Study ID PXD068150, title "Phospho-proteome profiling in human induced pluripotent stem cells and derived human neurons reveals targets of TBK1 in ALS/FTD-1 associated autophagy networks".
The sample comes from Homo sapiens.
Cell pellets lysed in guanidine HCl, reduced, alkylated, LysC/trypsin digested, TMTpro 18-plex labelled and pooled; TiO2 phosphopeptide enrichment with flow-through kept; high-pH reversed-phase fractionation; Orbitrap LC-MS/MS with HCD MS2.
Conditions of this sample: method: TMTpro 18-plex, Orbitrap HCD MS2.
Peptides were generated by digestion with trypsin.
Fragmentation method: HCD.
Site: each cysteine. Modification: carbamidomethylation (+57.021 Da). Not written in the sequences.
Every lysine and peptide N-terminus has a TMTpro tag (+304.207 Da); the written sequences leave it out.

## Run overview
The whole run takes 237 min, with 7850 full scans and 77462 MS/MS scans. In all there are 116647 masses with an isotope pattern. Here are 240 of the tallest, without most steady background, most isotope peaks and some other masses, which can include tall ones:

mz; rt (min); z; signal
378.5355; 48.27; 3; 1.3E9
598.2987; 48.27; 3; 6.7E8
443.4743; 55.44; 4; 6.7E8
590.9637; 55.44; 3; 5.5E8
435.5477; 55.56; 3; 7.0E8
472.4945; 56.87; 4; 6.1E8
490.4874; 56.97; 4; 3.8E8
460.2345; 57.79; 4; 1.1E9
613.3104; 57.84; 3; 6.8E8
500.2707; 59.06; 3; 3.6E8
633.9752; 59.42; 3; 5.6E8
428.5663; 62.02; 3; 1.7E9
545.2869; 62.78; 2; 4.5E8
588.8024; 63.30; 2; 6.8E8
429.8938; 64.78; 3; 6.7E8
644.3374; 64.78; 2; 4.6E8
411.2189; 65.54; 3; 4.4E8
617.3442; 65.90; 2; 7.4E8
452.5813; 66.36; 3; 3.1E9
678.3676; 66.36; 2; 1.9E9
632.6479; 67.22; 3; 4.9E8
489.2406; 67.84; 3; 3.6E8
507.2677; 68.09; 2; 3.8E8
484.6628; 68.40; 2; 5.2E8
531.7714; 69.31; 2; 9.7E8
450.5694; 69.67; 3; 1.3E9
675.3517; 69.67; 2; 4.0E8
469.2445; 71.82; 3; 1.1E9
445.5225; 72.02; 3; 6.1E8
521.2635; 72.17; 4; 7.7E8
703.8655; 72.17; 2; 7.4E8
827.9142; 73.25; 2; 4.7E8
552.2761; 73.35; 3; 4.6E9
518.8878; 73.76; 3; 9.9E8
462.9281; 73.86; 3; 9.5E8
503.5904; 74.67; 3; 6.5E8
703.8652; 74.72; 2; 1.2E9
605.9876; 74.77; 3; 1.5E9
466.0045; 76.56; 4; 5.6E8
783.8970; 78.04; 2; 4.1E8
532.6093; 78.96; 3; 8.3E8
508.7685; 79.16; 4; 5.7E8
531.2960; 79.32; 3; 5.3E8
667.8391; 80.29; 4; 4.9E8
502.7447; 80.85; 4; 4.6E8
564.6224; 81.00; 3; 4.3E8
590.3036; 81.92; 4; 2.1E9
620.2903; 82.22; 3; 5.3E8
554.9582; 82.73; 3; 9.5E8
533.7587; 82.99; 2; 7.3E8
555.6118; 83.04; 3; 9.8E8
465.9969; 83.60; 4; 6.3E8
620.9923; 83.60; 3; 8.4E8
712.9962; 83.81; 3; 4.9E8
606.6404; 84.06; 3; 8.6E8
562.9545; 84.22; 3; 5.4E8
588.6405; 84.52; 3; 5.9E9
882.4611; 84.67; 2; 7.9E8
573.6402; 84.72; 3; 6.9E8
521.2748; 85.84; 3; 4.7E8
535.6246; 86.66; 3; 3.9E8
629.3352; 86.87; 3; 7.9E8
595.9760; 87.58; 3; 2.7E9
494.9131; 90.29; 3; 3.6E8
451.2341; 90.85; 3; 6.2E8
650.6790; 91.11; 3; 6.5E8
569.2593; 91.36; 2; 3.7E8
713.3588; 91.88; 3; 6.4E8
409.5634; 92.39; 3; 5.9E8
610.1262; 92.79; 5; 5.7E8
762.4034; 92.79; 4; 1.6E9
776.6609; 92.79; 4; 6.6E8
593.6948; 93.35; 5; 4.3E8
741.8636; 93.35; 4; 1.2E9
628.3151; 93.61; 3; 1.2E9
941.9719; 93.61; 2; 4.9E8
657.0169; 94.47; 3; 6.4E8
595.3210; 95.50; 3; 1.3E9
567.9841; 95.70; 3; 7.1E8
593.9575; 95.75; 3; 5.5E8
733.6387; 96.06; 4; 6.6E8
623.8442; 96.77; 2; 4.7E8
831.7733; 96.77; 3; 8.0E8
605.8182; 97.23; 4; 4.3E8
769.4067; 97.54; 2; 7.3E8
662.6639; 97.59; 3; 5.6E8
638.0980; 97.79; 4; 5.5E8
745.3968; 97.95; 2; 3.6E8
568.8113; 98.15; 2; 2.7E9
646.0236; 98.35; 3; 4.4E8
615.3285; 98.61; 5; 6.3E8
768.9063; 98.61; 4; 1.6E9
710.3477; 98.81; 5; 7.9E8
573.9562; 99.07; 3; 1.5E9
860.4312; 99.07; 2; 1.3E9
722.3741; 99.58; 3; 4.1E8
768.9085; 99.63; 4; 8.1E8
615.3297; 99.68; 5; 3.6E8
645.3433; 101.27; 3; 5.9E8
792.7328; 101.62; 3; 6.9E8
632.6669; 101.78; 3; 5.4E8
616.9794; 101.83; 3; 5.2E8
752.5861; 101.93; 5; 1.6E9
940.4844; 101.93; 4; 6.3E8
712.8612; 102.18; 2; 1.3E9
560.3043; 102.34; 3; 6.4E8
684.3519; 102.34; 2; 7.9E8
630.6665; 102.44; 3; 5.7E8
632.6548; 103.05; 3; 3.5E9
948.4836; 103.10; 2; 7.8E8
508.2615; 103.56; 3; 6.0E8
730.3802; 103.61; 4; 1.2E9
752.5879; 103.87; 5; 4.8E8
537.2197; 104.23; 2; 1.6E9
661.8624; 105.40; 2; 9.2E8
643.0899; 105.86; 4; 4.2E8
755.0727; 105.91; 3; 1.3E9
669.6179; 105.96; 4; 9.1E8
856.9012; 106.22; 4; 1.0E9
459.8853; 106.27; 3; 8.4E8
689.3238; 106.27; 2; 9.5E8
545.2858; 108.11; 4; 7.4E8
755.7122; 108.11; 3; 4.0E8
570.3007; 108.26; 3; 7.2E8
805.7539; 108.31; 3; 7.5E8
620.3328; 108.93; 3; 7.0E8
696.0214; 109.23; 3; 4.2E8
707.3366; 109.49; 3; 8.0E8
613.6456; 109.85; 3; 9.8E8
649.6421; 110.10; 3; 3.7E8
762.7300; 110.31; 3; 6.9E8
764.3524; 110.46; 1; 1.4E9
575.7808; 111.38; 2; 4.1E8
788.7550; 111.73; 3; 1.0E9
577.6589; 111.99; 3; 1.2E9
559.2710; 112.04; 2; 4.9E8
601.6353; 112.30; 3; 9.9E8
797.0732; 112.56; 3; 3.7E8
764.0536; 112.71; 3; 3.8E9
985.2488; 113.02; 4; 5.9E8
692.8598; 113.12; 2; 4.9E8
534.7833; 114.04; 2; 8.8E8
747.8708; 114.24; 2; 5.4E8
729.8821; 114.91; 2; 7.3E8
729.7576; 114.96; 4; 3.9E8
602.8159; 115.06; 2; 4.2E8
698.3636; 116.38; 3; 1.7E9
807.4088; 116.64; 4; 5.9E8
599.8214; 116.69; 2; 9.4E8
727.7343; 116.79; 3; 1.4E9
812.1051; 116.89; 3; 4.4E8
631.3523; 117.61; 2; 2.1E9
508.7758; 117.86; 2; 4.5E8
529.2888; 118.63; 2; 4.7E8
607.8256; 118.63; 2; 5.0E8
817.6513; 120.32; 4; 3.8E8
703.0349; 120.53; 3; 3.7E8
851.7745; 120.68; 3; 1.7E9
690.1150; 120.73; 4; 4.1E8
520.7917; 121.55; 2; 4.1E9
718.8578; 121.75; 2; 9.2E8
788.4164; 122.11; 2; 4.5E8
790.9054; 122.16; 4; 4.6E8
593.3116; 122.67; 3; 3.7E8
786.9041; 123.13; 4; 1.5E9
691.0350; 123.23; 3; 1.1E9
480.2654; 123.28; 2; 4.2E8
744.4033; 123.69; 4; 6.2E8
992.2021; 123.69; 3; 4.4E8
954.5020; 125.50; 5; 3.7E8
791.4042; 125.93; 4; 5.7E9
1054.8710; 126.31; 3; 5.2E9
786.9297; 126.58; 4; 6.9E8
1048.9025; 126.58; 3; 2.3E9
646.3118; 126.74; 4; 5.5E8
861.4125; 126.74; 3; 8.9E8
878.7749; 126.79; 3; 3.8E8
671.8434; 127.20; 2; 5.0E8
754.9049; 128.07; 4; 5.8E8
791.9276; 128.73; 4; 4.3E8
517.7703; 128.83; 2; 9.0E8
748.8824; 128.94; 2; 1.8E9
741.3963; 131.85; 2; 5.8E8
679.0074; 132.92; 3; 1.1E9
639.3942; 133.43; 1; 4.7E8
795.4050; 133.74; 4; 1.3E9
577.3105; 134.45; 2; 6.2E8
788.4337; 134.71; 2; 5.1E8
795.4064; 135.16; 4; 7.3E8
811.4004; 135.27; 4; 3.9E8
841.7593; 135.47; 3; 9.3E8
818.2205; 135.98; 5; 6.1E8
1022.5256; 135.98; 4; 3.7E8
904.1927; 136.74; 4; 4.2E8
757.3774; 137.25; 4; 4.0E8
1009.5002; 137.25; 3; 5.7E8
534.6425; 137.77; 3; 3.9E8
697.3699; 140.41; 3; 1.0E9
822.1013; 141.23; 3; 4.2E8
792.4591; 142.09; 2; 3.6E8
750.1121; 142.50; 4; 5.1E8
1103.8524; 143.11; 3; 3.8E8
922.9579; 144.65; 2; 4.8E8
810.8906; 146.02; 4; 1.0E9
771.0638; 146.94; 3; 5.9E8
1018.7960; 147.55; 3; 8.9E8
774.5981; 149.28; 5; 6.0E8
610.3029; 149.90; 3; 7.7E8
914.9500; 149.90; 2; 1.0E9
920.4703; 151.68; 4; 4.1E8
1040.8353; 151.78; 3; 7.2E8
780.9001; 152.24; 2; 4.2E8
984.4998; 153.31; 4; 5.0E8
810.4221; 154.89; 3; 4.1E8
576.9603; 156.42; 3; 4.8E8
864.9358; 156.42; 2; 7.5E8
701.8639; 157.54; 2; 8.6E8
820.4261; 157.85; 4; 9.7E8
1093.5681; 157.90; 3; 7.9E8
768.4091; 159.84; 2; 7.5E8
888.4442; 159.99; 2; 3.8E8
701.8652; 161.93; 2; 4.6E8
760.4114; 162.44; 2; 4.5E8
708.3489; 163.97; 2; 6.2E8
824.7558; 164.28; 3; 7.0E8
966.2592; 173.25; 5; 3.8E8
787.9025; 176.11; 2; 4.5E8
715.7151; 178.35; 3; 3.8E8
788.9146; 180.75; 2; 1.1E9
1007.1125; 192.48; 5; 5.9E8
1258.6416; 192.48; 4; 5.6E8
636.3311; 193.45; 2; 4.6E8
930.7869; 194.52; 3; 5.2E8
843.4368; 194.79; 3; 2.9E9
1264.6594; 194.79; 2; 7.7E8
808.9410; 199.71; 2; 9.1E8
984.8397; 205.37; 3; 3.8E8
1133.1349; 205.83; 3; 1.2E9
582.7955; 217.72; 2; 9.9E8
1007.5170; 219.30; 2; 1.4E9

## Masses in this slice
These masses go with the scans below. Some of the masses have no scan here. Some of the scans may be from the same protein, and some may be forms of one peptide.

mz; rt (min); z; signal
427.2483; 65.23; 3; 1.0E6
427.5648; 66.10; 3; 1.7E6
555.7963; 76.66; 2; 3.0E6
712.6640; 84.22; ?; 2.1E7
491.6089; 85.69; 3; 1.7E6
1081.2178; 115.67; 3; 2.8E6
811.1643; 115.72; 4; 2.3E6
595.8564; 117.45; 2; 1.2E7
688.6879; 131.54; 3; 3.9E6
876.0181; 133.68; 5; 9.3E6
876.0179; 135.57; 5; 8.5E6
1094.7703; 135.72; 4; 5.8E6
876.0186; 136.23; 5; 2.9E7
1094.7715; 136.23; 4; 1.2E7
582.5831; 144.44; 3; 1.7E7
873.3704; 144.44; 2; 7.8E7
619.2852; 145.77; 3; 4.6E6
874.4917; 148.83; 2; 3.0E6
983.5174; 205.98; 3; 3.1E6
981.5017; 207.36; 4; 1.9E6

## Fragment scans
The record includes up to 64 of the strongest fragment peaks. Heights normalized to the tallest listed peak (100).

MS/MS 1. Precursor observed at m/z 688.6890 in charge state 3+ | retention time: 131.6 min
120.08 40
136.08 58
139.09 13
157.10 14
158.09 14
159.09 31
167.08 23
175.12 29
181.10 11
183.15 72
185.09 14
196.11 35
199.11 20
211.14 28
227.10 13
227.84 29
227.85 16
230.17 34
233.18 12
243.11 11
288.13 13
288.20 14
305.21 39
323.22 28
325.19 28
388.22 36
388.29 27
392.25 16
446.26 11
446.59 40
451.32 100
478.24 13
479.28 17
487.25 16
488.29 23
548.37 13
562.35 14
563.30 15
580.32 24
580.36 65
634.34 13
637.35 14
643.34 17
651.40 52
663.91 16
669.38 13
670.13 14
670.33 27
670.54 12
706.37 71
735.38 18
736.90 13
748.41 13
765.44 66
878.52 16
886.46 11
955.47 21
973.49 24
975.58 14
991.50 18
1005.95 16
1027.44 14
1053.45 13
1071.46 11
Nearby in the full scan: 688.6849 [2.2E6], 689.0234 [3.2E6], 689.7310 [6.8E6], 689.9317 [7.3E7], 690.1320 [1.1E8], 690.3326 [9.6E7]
Annotated peaks: intact tag 305.21; int(PLN) 325.19; b1 392.25; y1 451.32; b2 479.28; y6²⁺ 488.29; y2-H2O 562.35; b3 580.32; y2 580.36; b4 637.35; y3 651.40; b5-H3PO4 706.37; y4-NH3 748.41; y4 765.44; y5 878.52; y6 975.58; b8-H3PO4 991.50; b8-H2O 1071.46
Top candidate: SSTGS(ph)PTSPLNAEK (fairly confident)
Protein: Myosin light chain kinase, smooth muscle (MYLK, Q15746)

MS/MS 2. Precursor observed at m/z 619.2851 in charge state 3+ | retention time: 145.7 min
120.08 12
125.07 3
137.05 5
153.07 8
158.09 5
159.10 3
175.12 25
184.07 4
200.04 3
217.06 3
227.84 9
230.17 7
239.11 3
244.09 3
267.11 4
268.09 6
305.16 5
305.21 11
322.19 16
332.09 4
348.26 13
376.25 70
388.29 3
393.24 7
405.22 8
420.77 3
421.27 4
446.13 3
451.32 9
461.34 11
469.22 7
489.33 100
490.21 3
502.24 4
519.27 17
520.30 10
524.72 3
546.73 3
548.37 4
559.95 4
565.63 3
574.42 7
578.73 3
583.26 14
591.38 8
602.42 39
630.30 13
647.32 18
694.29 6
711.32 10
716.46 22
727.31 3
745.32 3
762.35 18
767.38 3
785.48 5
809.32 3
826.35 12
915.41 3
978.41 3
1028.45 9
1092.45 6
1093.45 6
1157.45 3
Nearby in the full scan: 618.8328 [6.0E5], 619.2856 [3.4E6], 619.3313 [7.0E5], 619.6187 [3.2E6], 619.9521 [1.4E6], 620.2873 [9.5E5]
Annotated peaks: immonium F 120.08; y1-NH3 158.09; y1 175.12; int(DQ) 244.09; y2-NH3 305.16; intact tag 305.21; y2 322.19; a1 348.26; b1 376.25; y3-CH4SO 405.22; a2 461.34; y3 469.22; b2 489.33; y4-CH4SO 519.27; a3 574.42; y9-H3PO4²⁺ 578.73; y4 583.26; b3 602.42; y5-CH4SO 647.32; y5-NH3 694.29; y5 711.32; b4 716.46; y6-CH4SO 762.35; b5-H3PO4 785.48; y6-NH3 809.32; y6 826.35
Top candidate: ALINS(ph)M(ox)DQNM(ox)FR (confident)
Protein: Protein kinase C theta type (PRKCQ, Q04759)

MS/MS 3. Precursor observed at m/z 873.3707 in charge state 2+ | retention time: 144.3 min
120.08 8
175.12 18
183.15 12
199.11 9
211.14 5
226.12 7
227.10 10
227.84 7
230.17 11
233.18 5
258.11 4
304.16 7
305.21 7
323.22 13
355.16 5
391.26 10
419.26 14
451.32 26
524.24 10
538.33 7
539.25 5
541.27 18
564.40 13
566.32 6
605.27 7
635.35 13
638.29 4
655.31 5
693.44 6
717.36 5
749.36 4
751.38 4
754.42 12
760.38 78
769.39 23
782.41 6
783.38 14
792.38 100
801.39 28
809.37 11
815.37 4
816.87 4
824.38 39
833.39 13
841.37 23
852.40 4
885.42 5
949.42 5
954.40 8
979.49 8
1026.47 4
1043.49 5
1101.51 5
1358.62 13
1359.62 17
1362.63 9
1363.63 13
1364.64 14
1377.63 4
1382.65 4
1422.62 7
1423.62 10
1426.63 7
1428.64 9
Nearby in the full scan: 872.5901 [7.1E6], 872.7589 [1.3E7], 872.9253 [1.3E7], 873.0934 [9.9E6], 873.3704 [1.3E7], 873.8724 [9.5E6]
Annotated peaks: immonium F 120.08; y1 175.12; y2 304.16; intact tag 305.21; a1 391.26; b1 419.26; a2 538.33; y5-CH4SO 541.27; b2 566.32; y5 605.27; b3-H3PO4 635.35; y6-CH4SO 655.31; b4-H3PO4 782.41; parent-H3PO4²⁺ 824.38; parent-CH4SO²⁺ 841.37; y8-CH4SO 949.42; b6-H3PO4 1043.49
Top candidate: NFS(ph)FM(ox)NPGM(ox)ER (confident)
Protein: Protein kinase C theta type (PRKCQ, Q04759)

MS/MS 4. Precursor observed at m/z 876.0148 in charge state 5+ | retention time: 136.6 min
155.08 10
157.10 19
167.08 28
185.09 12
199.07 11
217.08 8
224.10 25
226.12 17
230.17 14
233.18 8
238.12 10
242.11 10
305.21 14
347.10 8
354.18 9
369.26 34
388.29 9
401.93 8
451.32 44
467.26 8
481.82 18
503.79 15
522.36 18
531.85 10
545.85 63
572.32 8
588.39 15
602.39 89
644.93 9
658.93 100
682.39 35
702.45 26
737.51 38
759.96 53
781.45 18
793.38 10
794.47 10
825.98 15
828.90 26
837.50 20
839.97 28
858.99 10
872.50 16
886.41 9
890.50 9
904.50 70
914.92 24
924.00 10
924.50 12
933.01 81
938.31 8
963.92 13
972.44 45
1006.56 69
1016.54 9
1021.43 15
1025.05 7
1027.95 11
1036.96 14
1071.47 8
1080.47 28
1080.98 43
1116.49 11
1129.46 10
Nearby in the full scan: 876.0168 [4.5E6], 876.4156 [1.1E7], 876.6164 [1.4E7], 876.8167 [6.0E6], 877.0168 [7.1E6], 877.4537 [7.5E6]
Annotated peaks: int(GP) 155.08; int(PS-CO) 157.10; int(PS-H2O) 167.08; int(PS) 185.09; int(SE-H2O) 199.07; int(SE) 217.08; int(GPS-H2O) 224.10; int(PQ) 226.12; int(GPS) 242.11; intact tag 305.21; int(CEG) 347.10; int(PQQ) 354.18; b1²⁺ 369.26; y1 451.32; int(PQQL) 467.26; b3²⁺ 481.82; y6²⁺ 503.79; y2 522.36; b4²⁺ 545.85; y7²⁺ 572.32; b5²⁺ 602.39; b6²⁺ 658.93; y3 682.39; b7²⁺ 702.45; b1 737.51; b8²⁺ 759.96; y4 781.45; y11-H3PO4²⁺ 793.38; y12-H3PO4²⁺ 828.90; b9²⁺ 839.97; y13-H3PO4²⁺ 886.41; b10²⁺ 904.50; y14-H3PO4²⁺ 914.92; b11-H2O²⁺ 924.00; b11-NH3²⁺ 924.50; b11²⁺ 933.01; y14²⁺ 963.92; y6 1006.56; b13-NH3²⁺ 1016.54; b13²⁺ 1025.05
Top candidate: KPQQLISDCEGPSASENGDAS(ph)EEDHPQVCAK (confident)
Protein: Sal-like protein 2 (SALL2, Q9Y467)

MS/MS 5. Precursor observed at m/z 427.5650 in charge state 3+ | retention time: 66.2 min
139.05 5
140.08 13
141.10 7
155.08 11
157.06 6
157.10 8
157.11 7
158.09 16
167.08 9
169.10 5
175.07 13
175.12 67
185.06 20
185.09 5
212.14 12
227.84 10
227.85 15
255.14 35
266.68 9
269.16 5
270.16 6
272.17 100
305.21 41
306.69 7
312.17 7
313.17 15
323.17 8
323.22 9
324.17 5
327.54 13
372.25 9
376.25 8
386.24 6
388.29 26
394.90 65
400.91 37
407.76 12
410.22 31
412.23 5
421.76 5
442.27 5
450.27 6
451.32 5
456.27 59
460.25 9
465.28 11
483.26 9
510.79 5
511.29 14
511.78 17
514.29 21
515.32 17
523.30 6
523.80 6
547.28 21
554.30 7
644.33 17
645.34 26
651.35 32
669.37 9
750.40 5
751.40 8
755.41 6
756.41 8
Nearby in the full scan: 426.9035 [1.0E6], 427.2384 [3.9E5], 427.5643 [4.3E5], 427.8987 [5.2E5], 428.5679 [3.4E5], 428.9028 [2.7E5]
Annotated peaks: int(PA-CO) 141.10; y1-H2O 157.11; y1-NH3 158.09; int(PA) 169.10; y1 175.12; y2-NH3 255.14; b2²⁺ 266.68; y2 272.17; intact tag 305.21; b3-NH3²⁺ 306.69; b1 376.25; b5²⁺ 386.24; parent-H3PO4³⁺ 394.90; y4-H3PO4 412.23; b6²⁺ 421.76; b7-H3PO4²⁺ 456.27; y5-H3PO4 483.26; b2-NH3 515.32; y6-H3PO4 554.30; y7-H3PO4 651.35
Top candidate: ARPAAAS(ph)PR (confident)
Protein: LEM domain-containing protein 2 (LEMD2, Q8NC56)

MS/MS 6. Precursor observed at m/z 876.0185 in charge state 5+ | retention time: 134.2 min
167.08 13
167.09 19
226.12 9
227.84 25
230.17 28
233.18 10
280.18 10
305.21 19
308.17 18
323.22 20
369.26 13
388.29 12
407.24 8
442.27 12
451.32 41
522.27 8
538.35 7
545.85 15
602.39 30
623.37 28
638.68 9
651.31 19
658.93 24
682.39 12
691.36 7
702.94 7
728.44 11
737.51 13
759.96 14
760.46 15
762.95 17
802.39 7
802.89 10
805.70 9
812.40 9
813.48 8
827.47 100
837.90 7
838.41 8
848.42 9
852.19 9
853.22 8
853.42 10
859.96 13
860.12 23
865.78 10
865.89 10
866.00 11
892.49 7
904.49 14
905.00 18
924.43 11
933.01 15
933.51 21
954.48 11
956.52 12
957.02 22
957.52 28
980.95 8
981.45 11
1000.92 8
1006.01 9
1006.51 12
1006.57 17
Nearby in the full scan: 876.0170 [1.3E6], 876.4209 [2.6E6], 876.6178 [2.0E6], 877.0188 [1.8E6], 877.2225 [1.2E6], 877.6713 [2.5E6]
The same precursor as scan 4, but 2 min earlier. A modification may sit on another residue here, which would move the fragments between the two sites. The peaks in common include that scan's b5²⁺, b6²⁺, b8²⁺, b10²⁺, b11²⁺, y1, y3 and y6.
Annotated peaks: intact tag 305.21; b1²⁺ 369.26; y1 451.32; b4²⁺ 545.85; b5²⁺ 602.39; b6²⁺ 658.93; y3 682.39; b1 737.51; b8²⁺ 759.96; b8²⁺ isotope 760.46; y11²⁺ 802.39; y11²⁺ isotope 802.89; y12²⁺ 837.90; y12²⁺ isotope 838.41; b10²⁺ 904.49; b10²⁺ isotope 905.00; b11²⁺ 933.01; b11²⁺ isotope 933.51; y15²⁺ 980.95; y15²⁺ isotope 981.45; y6 1006.57
Top candidate: KPQQLISDCEGPSAS(ph)ENGDASEEDHPQVCAK (tentative); alternatively KPQQLISDCEGPS(ph)ASENGDASEEDHPQVCAK (tentative)
Protein: Sal-like protein 2 (SALL2, Q9Y467)

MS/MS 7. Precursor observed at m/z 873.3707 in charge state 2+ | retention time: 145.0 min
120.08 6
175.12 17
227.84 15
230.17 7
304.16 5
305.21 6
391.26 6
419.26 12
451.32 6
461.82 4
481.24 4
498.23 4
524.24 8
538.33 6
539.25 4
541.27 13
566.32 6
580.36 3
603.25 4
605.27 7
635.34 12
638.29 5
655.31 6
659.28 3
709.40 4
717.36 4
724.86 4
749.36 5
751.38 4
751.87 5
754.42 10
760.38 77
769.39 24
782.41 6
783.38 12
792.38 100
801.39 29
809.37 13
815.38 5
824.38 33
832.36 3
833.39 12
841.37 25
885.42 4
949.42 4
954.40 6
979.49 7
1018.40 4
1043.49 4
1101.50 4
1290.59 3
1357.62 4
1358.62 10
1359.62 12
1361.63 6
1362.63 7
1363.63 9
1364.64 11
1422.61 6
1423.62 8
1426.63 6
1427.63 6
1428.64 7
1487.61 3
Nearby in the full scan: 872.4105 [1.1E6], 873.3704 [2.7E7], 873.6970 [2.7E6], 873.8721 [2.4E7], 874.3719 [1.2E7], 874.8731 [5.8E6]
Same precursor as scan 3. Recurring here: scan 3's b1, b2, y1, y2 and y5.
Annotated peaks: immonium F 120.08; y1 175.12; y2 304.16; intact tag 305.21; a1 391.26; b1 419.26; a2 538.33; y5-CH4SO 541.27; b2 566.32; y5 605.27; b3-H3PO4 635.34; y6-CH4SO 655.31; b4-H3PO4 782.41; parent-H3PO4²⁺ 824.38; parent-CH4SO²⁺ 841.37; y8-CH4SO 949.42; b6-H3PO4 1043.49
Top candidate: NFS(ph)FM(ox)NPGM(ox)ER (confident)
Protein: Protein kinase C theta type (PRKCQ, Q04759)

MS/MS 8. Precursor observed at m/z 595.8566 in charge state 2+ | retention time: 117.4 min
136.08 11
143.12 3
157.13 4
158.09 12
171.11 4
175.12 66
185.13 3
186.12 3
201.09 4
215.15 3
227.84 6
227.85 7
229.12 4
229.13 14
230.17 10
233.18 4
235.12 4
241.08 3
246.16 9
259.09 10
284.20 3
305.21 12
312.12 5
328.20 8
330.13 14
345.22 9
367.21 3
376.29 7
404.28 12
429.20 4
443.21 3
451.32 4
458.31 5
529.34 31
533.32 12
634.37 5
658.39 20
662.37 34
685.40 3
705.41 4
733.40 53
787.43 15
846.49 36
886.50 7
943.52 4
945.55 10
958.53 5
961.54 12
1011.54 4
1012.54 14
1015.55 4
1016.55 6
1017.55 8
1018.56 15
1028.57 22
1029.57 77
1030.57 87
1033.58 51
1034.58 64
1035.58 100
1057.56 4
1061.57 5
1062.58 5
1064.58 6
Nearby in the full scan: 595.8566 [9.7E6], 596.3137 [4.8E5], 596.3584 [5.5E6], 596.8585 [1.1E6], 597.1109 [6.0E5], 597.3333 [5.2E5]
Annotated peaks: y1-NH3 158.09; y1 175.12; y2-NH3 229.13; y2 246.16; int(AIV) 284.20; intact tag 305.21; int(EEA-H2O) 312.12; y3-NH3 328.20; int(EEA) 330.13; y3 345.22; a1 376.29; b1 404.28; int(EEAI) 443.21; y4 458.31; y5 529.34; b2 533.32; a3 634.37; y6 658.39; b3 662.37; a4 705.41; b4 733.40; y7 787.43; b5 846.49; b6 945.55
Top candidate: VEEAIVAR (confident)
Protein: Ribosome biogenesis regulatory protein homolog (RRS1, Q15050)

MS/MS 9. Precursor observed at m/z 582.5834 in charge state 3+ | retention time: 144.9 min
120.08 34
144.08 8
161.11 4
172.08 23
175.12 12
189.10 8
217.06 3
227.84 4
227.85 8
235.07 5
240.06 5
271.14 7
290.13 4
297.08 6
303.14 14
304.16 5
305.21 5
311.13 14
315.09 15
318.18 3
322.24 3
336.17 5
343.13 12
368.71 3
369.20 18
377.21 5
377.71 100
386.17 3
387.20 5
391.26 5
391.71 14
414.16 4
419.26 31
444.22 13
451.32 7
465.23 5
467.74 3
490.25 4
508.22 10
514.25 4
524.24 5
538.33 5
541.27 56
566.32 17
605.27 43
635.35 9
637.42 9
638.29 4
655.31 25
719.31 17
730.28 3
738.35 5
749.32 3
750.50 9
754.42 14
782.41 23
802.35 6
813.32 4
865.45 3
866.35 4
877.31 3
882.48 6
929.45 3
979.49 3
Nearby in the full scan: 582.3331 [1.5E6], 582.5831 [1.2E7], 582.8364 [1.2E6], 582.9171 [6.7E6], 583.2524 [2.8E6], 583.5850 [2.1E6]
The same neutral mass as scan 3, in a different charge state. The peaks in common include that scan's b1, b2, y1, y2 and y5.
Annotated peaks: immonium F 120.08; y1 175.12; y5-CH4SO²⁺ 271.14; y5²⁺ 303.14; y2 304.16; intact tag 305.21; y3-CH4SO 387.20; a1 391.26; b1 419.26; y4-CH4SO 444.22; y4 508.22; a2 538.33; y5-CH4SO 541.27; b2 566.32; y5 605.27; b3-H3PO4 635.35; y6-CH4SO 655.31; y6 719.31; b4-H3PO4 782.41; y7-CH4SO 802.35; y7 866.35; b5-H3PO4 929.45
Top candidate: NFS(ph)FM(ox)NPGM(ox)ER (confident)
Protein: Protein kinase C theta type (PRKCQ, Q04759)

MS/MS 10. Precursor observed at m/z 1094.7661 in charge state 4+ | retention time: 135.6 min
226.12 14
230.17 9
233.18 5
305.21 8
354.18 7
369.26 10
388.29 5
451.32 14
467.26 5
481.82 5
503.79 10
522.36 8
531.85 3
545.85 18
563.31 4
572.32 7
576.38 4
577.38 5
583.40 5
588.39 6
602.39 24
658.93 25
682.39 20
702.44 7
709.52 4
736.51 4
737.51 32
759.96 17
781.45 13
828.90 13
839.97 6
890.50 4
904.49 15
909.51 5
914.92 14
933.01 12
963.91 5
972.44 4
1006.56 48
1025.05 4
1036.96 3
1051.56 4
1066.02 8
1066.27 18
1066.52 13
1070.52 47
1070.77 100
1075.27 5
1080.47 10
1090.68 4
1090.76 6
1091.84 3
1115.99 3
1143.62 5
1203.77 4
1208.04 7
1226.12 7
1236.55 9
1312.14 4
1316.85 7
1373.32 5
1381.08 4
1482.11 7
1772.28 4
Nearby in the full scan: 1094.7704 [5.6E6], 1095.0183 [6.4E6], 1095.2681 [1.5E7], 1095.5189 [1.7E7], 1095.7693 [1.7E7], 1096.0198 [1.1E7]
Same neutral mass as scan 4, in a different charge state. Shared peaks include that scan's y1, y2, y3, y4, y6, y6²⁺, y7²⁺ and y14²⁺.
Annotated peaks: int(PQ) 226.12; intact tag 305.21; int(PQQ) 354.18; b1²⁺ 369.26; y1 451.32; int(PQQL) 467.26; b3²⁺ 481.82; y6²⁺ 503.79; y2 522.36; b4²⁺ 545.85; y7²⁺ 572.32; b5²⁺ 602.39; b6²⁺ 658.93; y3 682.39; b7²⁺ 702.44; a1 709.52; b1 737.51; b8²⁺ 759.96; y4 781.45; y12-H3PO4²⁺ 828.90; b9²⁺ 839.97; b10²⁺ 904.49; y5 909.51; y14-H3PO4²⁺ 914.92; b11²⁺ 933.01; y14²⁺ 963.91; y6 1006.56; b13²⁺ 1025.05; b14-H2O²⁺ 1051.56; b4 1090.68; y7 1143.62; b5 1203.77; b6 1316.85
Top candidate: KPQQLISDCEGPSASENGDAS(ph)EEDHPQVCAK (confident)
Protein: Sal-like protein 2 (SALL2, Q9Y467)

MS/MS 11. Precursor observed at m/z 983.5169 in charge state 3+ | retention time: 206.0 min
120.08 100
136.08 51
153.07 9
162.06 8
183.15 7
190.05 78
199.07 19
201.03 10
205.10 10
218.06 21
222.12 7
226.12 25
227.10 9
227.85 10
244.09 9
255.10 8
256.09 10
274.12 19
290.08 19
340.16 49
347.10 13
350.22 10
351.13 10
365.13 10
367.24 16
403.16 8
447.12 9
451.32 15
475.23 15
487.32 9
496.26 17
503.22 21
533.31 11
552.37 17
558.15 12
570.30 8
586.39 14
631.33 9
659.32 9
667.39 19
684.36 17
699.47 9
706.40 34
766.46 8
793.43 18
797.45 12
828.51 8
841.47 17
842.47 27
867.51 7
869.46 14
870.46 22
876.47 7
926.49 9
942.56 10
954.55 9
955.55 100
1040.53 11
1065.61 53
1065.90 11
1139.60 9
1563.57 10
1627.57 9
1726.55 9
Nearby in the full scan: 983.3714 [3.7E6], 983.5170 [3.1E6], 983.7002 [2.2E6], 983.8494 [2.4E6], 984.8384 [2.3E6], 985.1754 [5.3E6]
Annotated peaks: y1 451.32; b2-H3PO4 487.32; y7²⁺ 533.31; y2 552.37; b3-H3PO4 586.39; y3 667.39; b3 684.36; b4-H3PO4 699.47; y4 766.46; b4 797.45; b5-H3PO4 828.51; y5 867.51; b5 926.49; b6-H3PO4 942.56; b6 1040.53; y7 1065.61; b7 1139.60
Top candidate: S(ph)LVLENVTDTAQDIPTTVDTK (confident)
Protein: Beta/gamma crystallin domain-containing protein 1 (CRYBG1, Q9Y4K1)

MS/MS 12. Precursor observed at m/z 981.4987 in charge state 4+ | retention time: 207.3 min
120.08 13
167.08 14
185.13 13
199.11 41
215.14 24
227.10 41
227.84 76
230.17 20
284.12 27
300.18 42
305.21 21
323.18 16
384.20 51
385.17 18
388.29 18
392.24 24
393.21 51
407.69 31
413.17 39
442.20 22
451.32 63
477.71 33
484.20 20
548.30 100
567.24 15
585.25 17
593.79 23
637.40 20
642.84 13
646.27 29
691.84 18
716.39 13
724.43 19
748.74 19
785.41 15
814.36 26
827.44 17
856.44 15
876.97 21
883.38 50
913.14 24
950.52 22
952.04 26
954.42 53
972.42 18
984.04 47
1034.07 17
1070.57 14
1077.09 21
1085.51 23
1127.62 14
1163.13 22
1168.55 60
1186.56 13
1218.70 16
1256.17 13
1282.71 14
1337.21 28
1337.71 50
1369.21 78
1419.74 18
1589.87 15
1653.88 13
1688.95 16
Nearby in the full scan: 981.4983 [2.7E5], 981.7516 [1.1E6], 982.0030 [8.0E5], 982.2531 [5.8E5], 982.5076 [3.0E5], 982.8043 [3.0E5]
Annotated peaks: int(AL) 185.13; int(TP) 199.11; int(LT) 215.14; int(PE) 227.10; int(PEG) 284.12; intact tag 305.21; int(TPEG) 385.17; b1 392.24; int(PEGE) 413.17; y1 451.32; int(PEGEA) 484.20; b3-H3PO4 548.30; int(PEGEAT) 585.25; b3 646.27; b5-H3PO4 716.39; b5 814.36; y11²⁺ 827.44; y12²⁺ 876.97; b6-H2O 883.38; y22³⁺ 913.14; y14-CH4SO²⁺ 952.04; b7-H2O 954.42; b7 972.42; y14²⁺ 984.04; y16²⁺ 1077.09; b8 1085.51; y17²⁺ 1127.62; y18²⁺ 1163.13; b9-H2O 1168.55; b9 1186.56; y8-CH4SO 1218.70; y20²⁺ 1256.17; y8 1282.71; y22-CH4SO²⁺ 1337.21; y22-CH4SO²⁺ isotope 1337.71; y22²⁺ 1369.21; y23²⁺ 1419.74; y11-CH4SO 1589.87; y11 1653.88; y12-CH4SO 1688.95
Top candidate: SSS(ph)PASALTPEGEATSVTLVEELSLQEAM(ox)RK (leaning); alternatively SS(ph)SPASALTPEGEATSVTLVEELSLQEAM(ox)RK (doubtful)
Protein: Sal-like protein 2 (SALL2, Q9Y467)

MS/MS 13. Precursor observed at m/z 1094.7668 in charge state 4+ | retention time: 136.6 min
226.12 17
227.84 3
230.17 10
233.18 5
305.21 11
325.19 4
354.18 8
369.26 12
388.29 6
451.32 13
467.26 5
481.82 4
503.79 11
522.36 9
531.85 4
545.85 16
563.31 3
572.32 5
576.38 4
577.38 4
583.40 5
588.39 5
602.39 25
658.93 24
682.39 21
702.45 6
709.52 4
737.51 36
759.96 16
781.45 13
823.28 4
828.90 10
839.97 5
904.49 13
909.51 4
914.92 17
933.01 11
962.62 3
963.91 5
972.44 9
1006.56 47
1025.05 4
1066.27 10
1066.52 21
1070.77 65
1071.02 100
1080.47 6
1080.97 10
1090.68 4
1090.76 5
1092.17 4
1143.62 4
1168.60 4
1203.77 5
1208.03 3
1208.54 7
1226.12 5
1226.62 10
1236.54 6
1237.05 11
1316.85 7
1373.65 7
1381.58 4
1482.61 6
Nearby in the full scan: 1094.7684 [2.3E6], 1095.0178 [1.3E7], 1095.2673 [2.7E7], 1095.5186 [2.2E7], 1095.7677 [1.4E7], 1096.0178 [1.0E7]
Same neutral mass as scan 4, at another charge and at about the same time. The peaks in common include that scan's y1, y2, y3, y4, y6, y6²⁺, y7²⁺ and y14²⁺.
Annotated peaks: int(PQ) 226.12; intact tag 305.21; int(PQV) 325.19; int(PQQ) 354.18; b1²⁺ 369.26; y1 451.32; int(PQQL) 467.26; b3²⁺ 481.82; y6²⁺ 503.79; y2 522.36; b4²⁺ 545.85; y7²⁺ 572.32; b5²⁺ 602.39; b6²⁺ 658.93; y3 682.39; b7²⁺ 702.45; a1 709.52; b1 737.51; b8²⁺ 759.96; y4 781.45; y12-H3PO4²⁺ 828.90; b9²⁺ 839.97; b10²⁺ 904.49; y5 909.51; y14-H3PO4²⁺ 914.92; b11²⁺ 933.01; b3 962.62; y14²⁺ 963.91; y6 1006.56; b13²⁺ 1025.05; b4 1090.68; y7 1143.62; b16²⁺ 1168.60; b5 1203.77; b6 1316.85
Top candidate: KPQQLISDCEGPSASENGDAS(ph)EEDHPQVCAK (confident)
Protein: Sal-like protein 2 (SALL2, Q9Y467)

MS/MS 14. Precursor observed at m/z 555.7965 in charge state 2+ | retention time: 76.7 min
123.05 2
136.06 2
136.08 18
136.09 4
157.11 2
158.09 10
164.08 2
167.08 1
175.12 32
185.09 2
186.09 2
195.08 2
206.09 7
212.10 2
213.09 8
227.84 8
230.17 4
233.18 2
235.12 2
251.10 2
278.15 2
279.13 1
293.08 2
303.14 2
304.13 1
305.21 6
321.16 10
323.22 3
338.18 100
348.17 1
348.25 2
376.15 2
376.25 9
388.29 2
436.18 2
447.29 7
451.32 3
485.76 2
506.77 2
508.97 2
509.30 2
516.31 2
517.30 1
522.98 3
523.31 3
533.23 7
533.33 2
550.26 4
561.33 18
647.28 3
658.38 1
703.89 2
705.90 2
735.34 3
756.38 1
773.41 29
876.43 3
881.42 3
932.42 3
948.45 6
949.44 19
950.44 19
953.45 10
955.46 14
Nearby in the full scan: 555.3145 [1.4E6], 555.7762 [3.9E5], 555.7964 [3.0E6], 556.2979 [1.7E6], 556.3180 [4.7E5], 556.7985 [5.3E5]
Annotated peaks: immonium Y 136.08; y1-H2O 157.11; y1-NH3 158.09; y1 175.12; int(PD-CO) 185.09; int(AN) 186.09; int(NP) 212.10; int(PD) 213.09; intact tag 305.21; y2-NH3 321.16; y2 338.18; a1 348.25; int(PDY) 376.15; b1 376.25; y3-NH3 436.18; b2 447.29; y4-NH3 533.23; a3 533.33; y4 550.26; b3 561.33; y5-NH3 647.28; b4 658.38; y6 735.34; b5-NH3 756.38; b5 773.41
Top candidate: AANPDYR (confident)
Protein: Plexin-B2 (PLXNB2, O15031)

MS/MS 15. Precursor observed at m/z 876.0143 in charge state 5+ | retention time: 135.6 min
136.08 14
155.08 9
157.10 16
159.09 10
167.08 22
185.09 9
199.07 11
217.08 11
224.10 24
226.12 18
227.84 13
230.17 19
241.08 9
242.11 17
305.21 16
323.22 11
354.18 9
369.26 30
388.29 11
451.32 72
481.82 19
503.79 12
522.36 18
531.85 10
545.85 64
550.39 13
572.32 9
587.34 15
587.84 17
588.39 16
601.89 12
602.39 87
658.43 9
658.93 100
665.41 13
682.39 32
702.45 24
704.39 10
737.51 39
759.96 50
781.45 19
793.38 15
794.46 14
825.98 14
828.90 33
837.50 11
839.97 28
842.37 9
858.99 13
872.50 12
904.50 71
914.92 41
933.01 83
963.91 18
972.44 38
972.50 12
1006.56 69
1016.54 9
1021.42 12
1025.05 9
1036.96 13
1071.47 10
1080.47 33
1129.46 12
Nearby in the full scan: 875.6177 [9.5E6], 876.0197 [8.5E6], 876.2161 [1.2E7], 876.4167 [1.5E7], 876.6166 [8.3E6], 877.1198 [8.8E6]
Same neutral mass as scan 10, at another charge and at about the same time. Recurring here: that scan's y1, y2, y3, y4, y6, y6²⁺, y7²⁺ and y14²⁺.
Annotated peaks: int(GP) 155.08; int(PS-CO) 157.10; int(PS-H2O) 167.08; int(PS) 185.09; int(SE-H2O) 199.07; int(SE) 217.08; int(GPS-H2O) 224.10; int(PQ) 226.12; int(GPS) 242.11; intact tag 305.21; int(PQQ) 354.18; b1²⁺ 369.26; y1 451.32; b3²⁺ 481.82; y6²⁺ 503.79; y2 522.36; b4²⁺ 545.85; y7²⁺ 572.32; b5²⁺ 602.39; b6²⁺ 658.93; y3 682.39; b7²⁺ 702.45; b1 737.51; b8²⁺ 759.96; y4 781.45; y11-H3PO4²⁺ 793.38; y12-H3PO4²⁺ 828.90; b9²⁺ 839.97; y11²⁺ 842.37; b10²⁺ 904.50; y14-H3PO4²⁺ 914.92; b11²⁺ 933.01; y14²⁺ 963.91; y6 1006.56; b13-NH3²⁺ 1016.54; b13²⁺ 1025.05
Top candidate: KPQQLISDCEGPSASENGDAS(ph)EEDHPQVCAK (confident)
Protein: Sal-like protein 2 (SALL2, Q9Y467)

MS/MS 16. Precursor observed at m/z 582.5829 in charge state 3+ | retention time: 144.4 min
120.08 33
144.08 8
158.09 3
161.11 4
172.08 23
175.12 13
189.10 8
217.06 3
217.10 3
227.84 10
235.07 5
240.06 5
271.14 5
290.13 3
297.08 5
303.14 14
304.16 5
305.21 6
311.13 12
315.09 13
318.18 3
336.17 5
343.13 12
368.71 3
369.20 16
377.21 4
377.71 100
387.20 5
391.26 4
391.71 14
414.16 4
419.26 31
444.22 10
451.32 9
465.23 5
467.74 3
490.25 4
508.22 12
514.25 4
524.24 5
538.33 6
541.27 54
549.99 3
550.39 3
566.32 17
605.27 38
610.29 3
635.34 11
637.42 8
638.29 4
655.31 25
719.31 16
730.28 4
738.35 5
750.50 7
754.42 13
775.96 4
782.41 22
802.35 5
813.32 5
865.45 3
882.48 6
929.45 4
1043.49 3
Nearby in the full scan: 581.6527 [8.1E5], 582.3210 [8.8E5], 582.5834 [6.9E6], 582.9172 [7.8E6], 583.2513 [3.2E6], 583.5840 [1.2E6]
The same neutral mass as scan 3, in a different charge state and at about the same time. Recurring here: scan 3's b1, b2, y1, y2 and y5.
Annotated peaks: immonium F 120.08; y1-NH3 158.09; y1 175.12; y3-H2O²⁺ 217.10; y5-CH4SO²⁺ 271.14; y5²⁺ 303.14; y2 304.16; intact tag 305.21; y3-CH4SO 387.20; a1 391.26; b1 419.26; y4-CH4SO 444.22; y4 508.22; a2 538.33; y5-CH4SO 541.27; b2 566.32; y5 605.27; b3-H3PO4 635.34; y6-CH4SO 655.31; y6 719.31; b4-H3PO4 782.41; y7-CH4SO 802.35; b5-H3PO4 929.45; b6-H3PO4 1043.49
Top candidate: NFS(ph)FM(ox)NPGM(ox)ER (confident)
Protein: Protein kinase C theta type (PRKCQ, Q04759)

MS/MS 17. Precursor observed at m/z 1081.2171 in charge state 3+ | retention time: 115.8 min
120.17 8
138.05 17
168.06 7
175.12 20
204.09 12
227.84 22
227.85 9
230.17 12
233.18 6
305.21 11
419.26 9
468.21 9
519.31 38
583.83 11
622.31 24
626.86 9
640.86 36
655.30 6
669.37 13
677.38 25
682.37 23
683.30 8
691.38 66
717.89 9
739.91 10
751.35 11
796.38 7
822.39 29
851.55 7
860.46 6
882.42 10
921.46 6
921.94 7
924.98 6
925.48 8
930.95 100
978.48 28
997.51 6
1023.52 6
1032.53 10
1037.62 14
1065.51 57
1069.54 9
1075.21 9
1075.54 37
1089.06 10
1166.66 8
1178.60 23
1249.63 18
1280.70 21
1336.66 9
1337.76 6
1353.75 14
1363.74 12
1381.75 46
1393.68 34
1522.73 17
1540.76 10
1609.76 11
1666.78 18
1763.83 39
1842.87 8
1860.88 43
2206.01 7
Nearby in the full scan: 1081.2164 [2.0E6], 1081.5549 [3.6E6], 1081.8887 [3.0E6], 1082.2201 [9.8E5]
Annotated peaks: y1 175.12; intact tag 305.21; b1 419.26; int(PPGSE) 468.21; b4²⁺ 519.31; b5²⁺ 583.83; y6 622.31; b6²⁺ 640.86; b7-H2O²⁺ 682.37; b7²⁺ 691.38; b8²⁺ 739.91; y7 751.35; y17-H2O²⁺ 796.38; y8 822.39; b2 851.55; b11²⁺ 860.46; y19²⁺ 882.42; y9 921.46; y20-H2O²⁺ 921.94; b12²⁺ 924.98; b12²⁺ isotope 925.48; y20²⁺ 930.95; y10 978.48; b15-H2O²⁺ 1023.52; b15²⁺ 1032.53; b4 1037.62; y11 1065.51; parent-H2O³⁺ 1075.21; parent-NH3³⁺ 1075.54; b16²⁺ 1089.06; b5 1166.66; y12 1178.60; y13 1249.63; b6 1280.70; y14 1336.66; a7 1353.75; b7-H2O 1363.74; b7 1381.75; y15 1393.68; y16 1522.73; y17 1609.76; y18 1666.78; y19 1763.83; y20-H2O 1842.87; y20 1860.88
Top candidate: NKADENTPPGSEGSAISGVAESSTATR (confident)
Protein: Sal-like protein 2 (SALL2, Q9Y467)

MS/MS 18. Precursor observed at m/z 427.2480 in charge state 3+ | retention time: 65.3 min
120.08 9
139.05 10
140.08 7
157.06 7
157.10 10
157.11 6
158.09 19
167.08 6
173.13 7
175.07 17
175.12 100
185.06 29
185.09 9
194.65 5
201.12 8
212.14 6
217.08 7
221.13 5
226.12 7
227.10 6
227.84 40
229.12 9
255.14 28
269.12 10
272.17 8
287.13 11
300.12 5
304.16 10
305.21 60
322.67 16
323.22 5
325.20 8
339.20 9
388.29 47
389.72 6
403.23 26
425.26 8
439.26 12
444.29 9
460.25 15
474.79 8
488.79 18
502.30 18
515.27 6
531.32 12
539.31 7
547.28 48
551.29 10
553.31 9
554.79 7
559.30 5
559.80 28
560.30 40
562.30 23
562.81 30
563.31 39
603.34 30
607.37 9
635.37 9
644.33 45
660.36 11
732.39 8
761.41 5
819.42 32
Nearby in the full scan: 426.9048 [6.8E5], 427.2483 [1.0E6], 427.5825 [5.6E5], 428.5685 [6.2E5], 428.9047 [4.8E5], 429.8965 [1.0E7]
Annotated peaks: y1-H2O 157.11; y1-NH3 158.09; y1 175.12; y2-NH3 287.13; y2 304.16; intact tag 305.21; b3²⁺ 339.20; b4²⁺ 389.72; y3 403.23; b5²⁺ 439.26; b6²⁺ 488.79; y4 502.30; b2-NH3 531.32; b7²⁺ 553.31; y5 603.34; b3-NH3 660.36; y6 732.39; b4-NH3 761.41; y7 819.42
Top candidate: RSETVVER (confident)
Protein: Plexin-B2 (PLXNB2, O15031)

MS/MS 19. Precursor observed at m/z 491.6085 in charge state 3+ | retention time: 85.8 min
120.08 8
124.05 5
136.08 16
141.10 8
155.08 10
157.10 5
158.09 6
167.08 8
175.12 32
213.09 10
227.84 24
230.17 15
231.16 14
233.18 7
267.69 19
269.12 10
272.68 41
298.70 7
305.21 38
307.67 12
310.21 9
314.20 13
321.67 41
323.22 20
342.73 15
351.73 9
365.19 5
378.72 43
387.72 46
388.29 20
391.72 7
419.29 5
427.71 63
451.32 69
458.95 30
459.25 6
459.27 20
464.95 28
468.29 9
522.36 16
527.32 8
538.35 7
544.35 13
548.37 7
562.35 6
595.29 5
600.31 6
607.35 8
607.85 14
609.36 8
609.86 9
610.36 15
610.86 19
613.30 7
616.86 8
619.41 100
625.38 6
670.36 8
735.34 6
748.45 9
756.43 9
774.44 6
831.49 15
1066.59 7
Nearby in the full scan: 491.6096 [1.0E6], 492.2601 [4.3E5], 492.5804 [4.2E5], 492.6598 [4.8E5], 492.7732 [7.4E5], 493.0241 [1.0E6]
Annotated peaks: int(PD) 213.09; b1²⁺ 231.16; b2-H3PO4²⁺ 272.68; intact tag 305.21; y3²⁺ 310.21; b2²⁺ 321.67; b4-H3PO4²⁺ 378.72; b4²⁺ 427.71; y1 451.32; parent-H3PO4³⁺ 458.95; y2 522.36; b2-H3PO4 544.35; y3 619.41; b4-H3PO4 756.43; y5 831.49
Top candidate: RT(ph)PDPAK (fairly confident)
Protein: UPF0690 protein C1orf52 (C1orf52, Q8N6N3)

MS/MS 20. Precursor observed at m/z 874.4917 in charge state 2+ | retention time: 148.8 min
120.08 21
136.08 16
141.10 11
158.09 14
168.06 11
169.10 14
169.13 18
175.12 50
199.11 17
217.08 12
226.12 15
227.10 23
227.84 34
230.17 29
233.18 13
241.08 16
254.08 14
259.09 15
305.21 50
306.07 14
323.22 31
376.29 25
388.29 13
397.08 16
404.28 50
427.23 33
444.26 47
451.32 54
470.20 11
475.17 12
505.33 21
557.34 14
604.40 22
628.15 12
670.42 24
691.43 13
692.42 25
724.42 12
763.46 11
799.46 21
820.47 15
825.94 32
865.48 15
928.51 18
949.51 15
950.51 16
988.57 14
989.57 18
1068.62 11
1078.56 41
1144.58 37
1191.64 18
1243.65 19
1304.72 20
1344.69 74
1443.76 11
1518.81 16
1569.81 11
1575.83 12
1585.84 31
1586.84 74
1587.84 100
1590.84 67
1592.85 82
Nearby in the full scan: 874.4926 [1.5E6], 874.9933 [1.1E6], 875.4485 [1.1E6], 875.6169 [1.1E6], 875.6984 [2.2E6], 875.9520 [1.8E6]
Annotated peaks: y1-NH3 158.09; y1 175.12; intact tag 305.21; a1 376.29; b1 404.28; y4-NH3 427.23; y4 444.26; int(SEEE) 475.17; b2 505.33; y5 557.34; b3 604.40; y6 670.42; b4 691.43; y7 799.46; b5 820.47; parent-H2O²⁺ 865.48; y8 928.51; b6 949.51; b6 isotope 950.51; b7 1078.56; y10 1144.58; b8 1191.64; y11 1243.65; b9 1304.72; y12 1344.69
Top candidate: VTVSEEEILPATR (confident)
Protein: Beta/gamma crystallin domain-containing protein 1 (CRYBG1, Q9Y4K1)

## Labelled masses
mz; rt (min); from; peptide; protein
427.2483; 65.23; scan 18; RSETVVER; PLXNB2
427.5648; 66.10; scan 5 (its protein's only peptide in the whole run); ARPAAAS(ph)PR; LEMD2 (rests on one peptide)
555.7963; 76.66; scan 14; AANPDYR; PLXNB2
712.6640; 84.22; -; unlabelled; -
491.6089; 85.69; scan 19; RT(ph)PDPAK; C1orf52
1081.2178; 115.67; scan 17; NKADENTPPGSEGSAISGVAESSTATR; SALL2
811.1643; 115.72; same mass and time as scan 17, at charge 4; NKADENTPPGSEGSAISGVAESSTATR; SALL2
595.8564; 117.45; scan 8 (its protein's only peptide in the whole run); VEEAIVAR; RRS1 (rests on one peptide)
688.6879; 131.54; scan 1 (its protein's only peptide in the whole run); SSTGS(ph)PTSPLNAEK; MYLK (rests on one peptide)
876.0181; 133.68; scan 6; KPQQLISDCEGPSAS(ph)ENGDASEEDHPQVCAK (site uncertain); SALL2
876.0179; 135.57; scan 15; KPQQLISDCEGPSASENGDAS(ph)EEDHPQVCAK; SALL2
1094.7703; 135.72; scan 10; KPQQLISDCEGPSASENGDAS(ph)EEDHPQVCAK; SALL2
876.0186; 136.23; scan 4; KPQQLISDCEGPSASENGDAS(ph)EEDHPQVCAK; SALL2
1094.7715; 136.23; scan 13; KPQQLISDCEGPSASENGDAS(ph)EEDHPQVCAK; SALL2
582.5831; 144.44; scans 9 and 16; NFS(ph)FM(ox)NPGM(ox)ER; PRKCQ
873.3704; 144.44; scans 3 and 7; NFS(ph)FM(ox)NPGM(ox)ER; PRKCQ
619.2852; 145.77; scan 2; ALINS(ph)M(ox)DQNM(ox)FR; PRKCQ
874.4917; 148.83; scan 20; VTVSEEEILPATR; CRYBG1
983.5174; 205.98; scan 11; S(ph)LVLENVTDTAQDIPTTVDTK; CRYBG1
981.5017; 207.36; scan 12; SSS(ph)PASALTPEGEATSVTLVEELSLQEAM(ox)RK (site uncertain); SALL2

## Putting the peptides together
- Scans 2, 3, 7, 9 and 16: 2 peptides of Protein kinase C theta type (PRKCQ, Q04759). These scans cover residues 681-703 of its 706 residues.
- Scans 4, 6, 10, 12, 13, 15 and 17: 3 peptides of Sal-like protein 2 (SALL2, Q9Y467). These scans cover residues 8-38, 521-547 and 872-902 of its 1007 residues.
- Scans 11 and 20: 2 peptides of Beta/gamma crystallin domain-containing protein 1 (CRYBG1, Q9Y4K1). These scans cover residues 753-765 and 825-845 of its 2131 residues.
- Scans 14 and 18: 2 peptides of Plexin-B2 (PLXNB2, O15031). These scans cover residues 772-778 and 1392-1399 of its 1838 residues.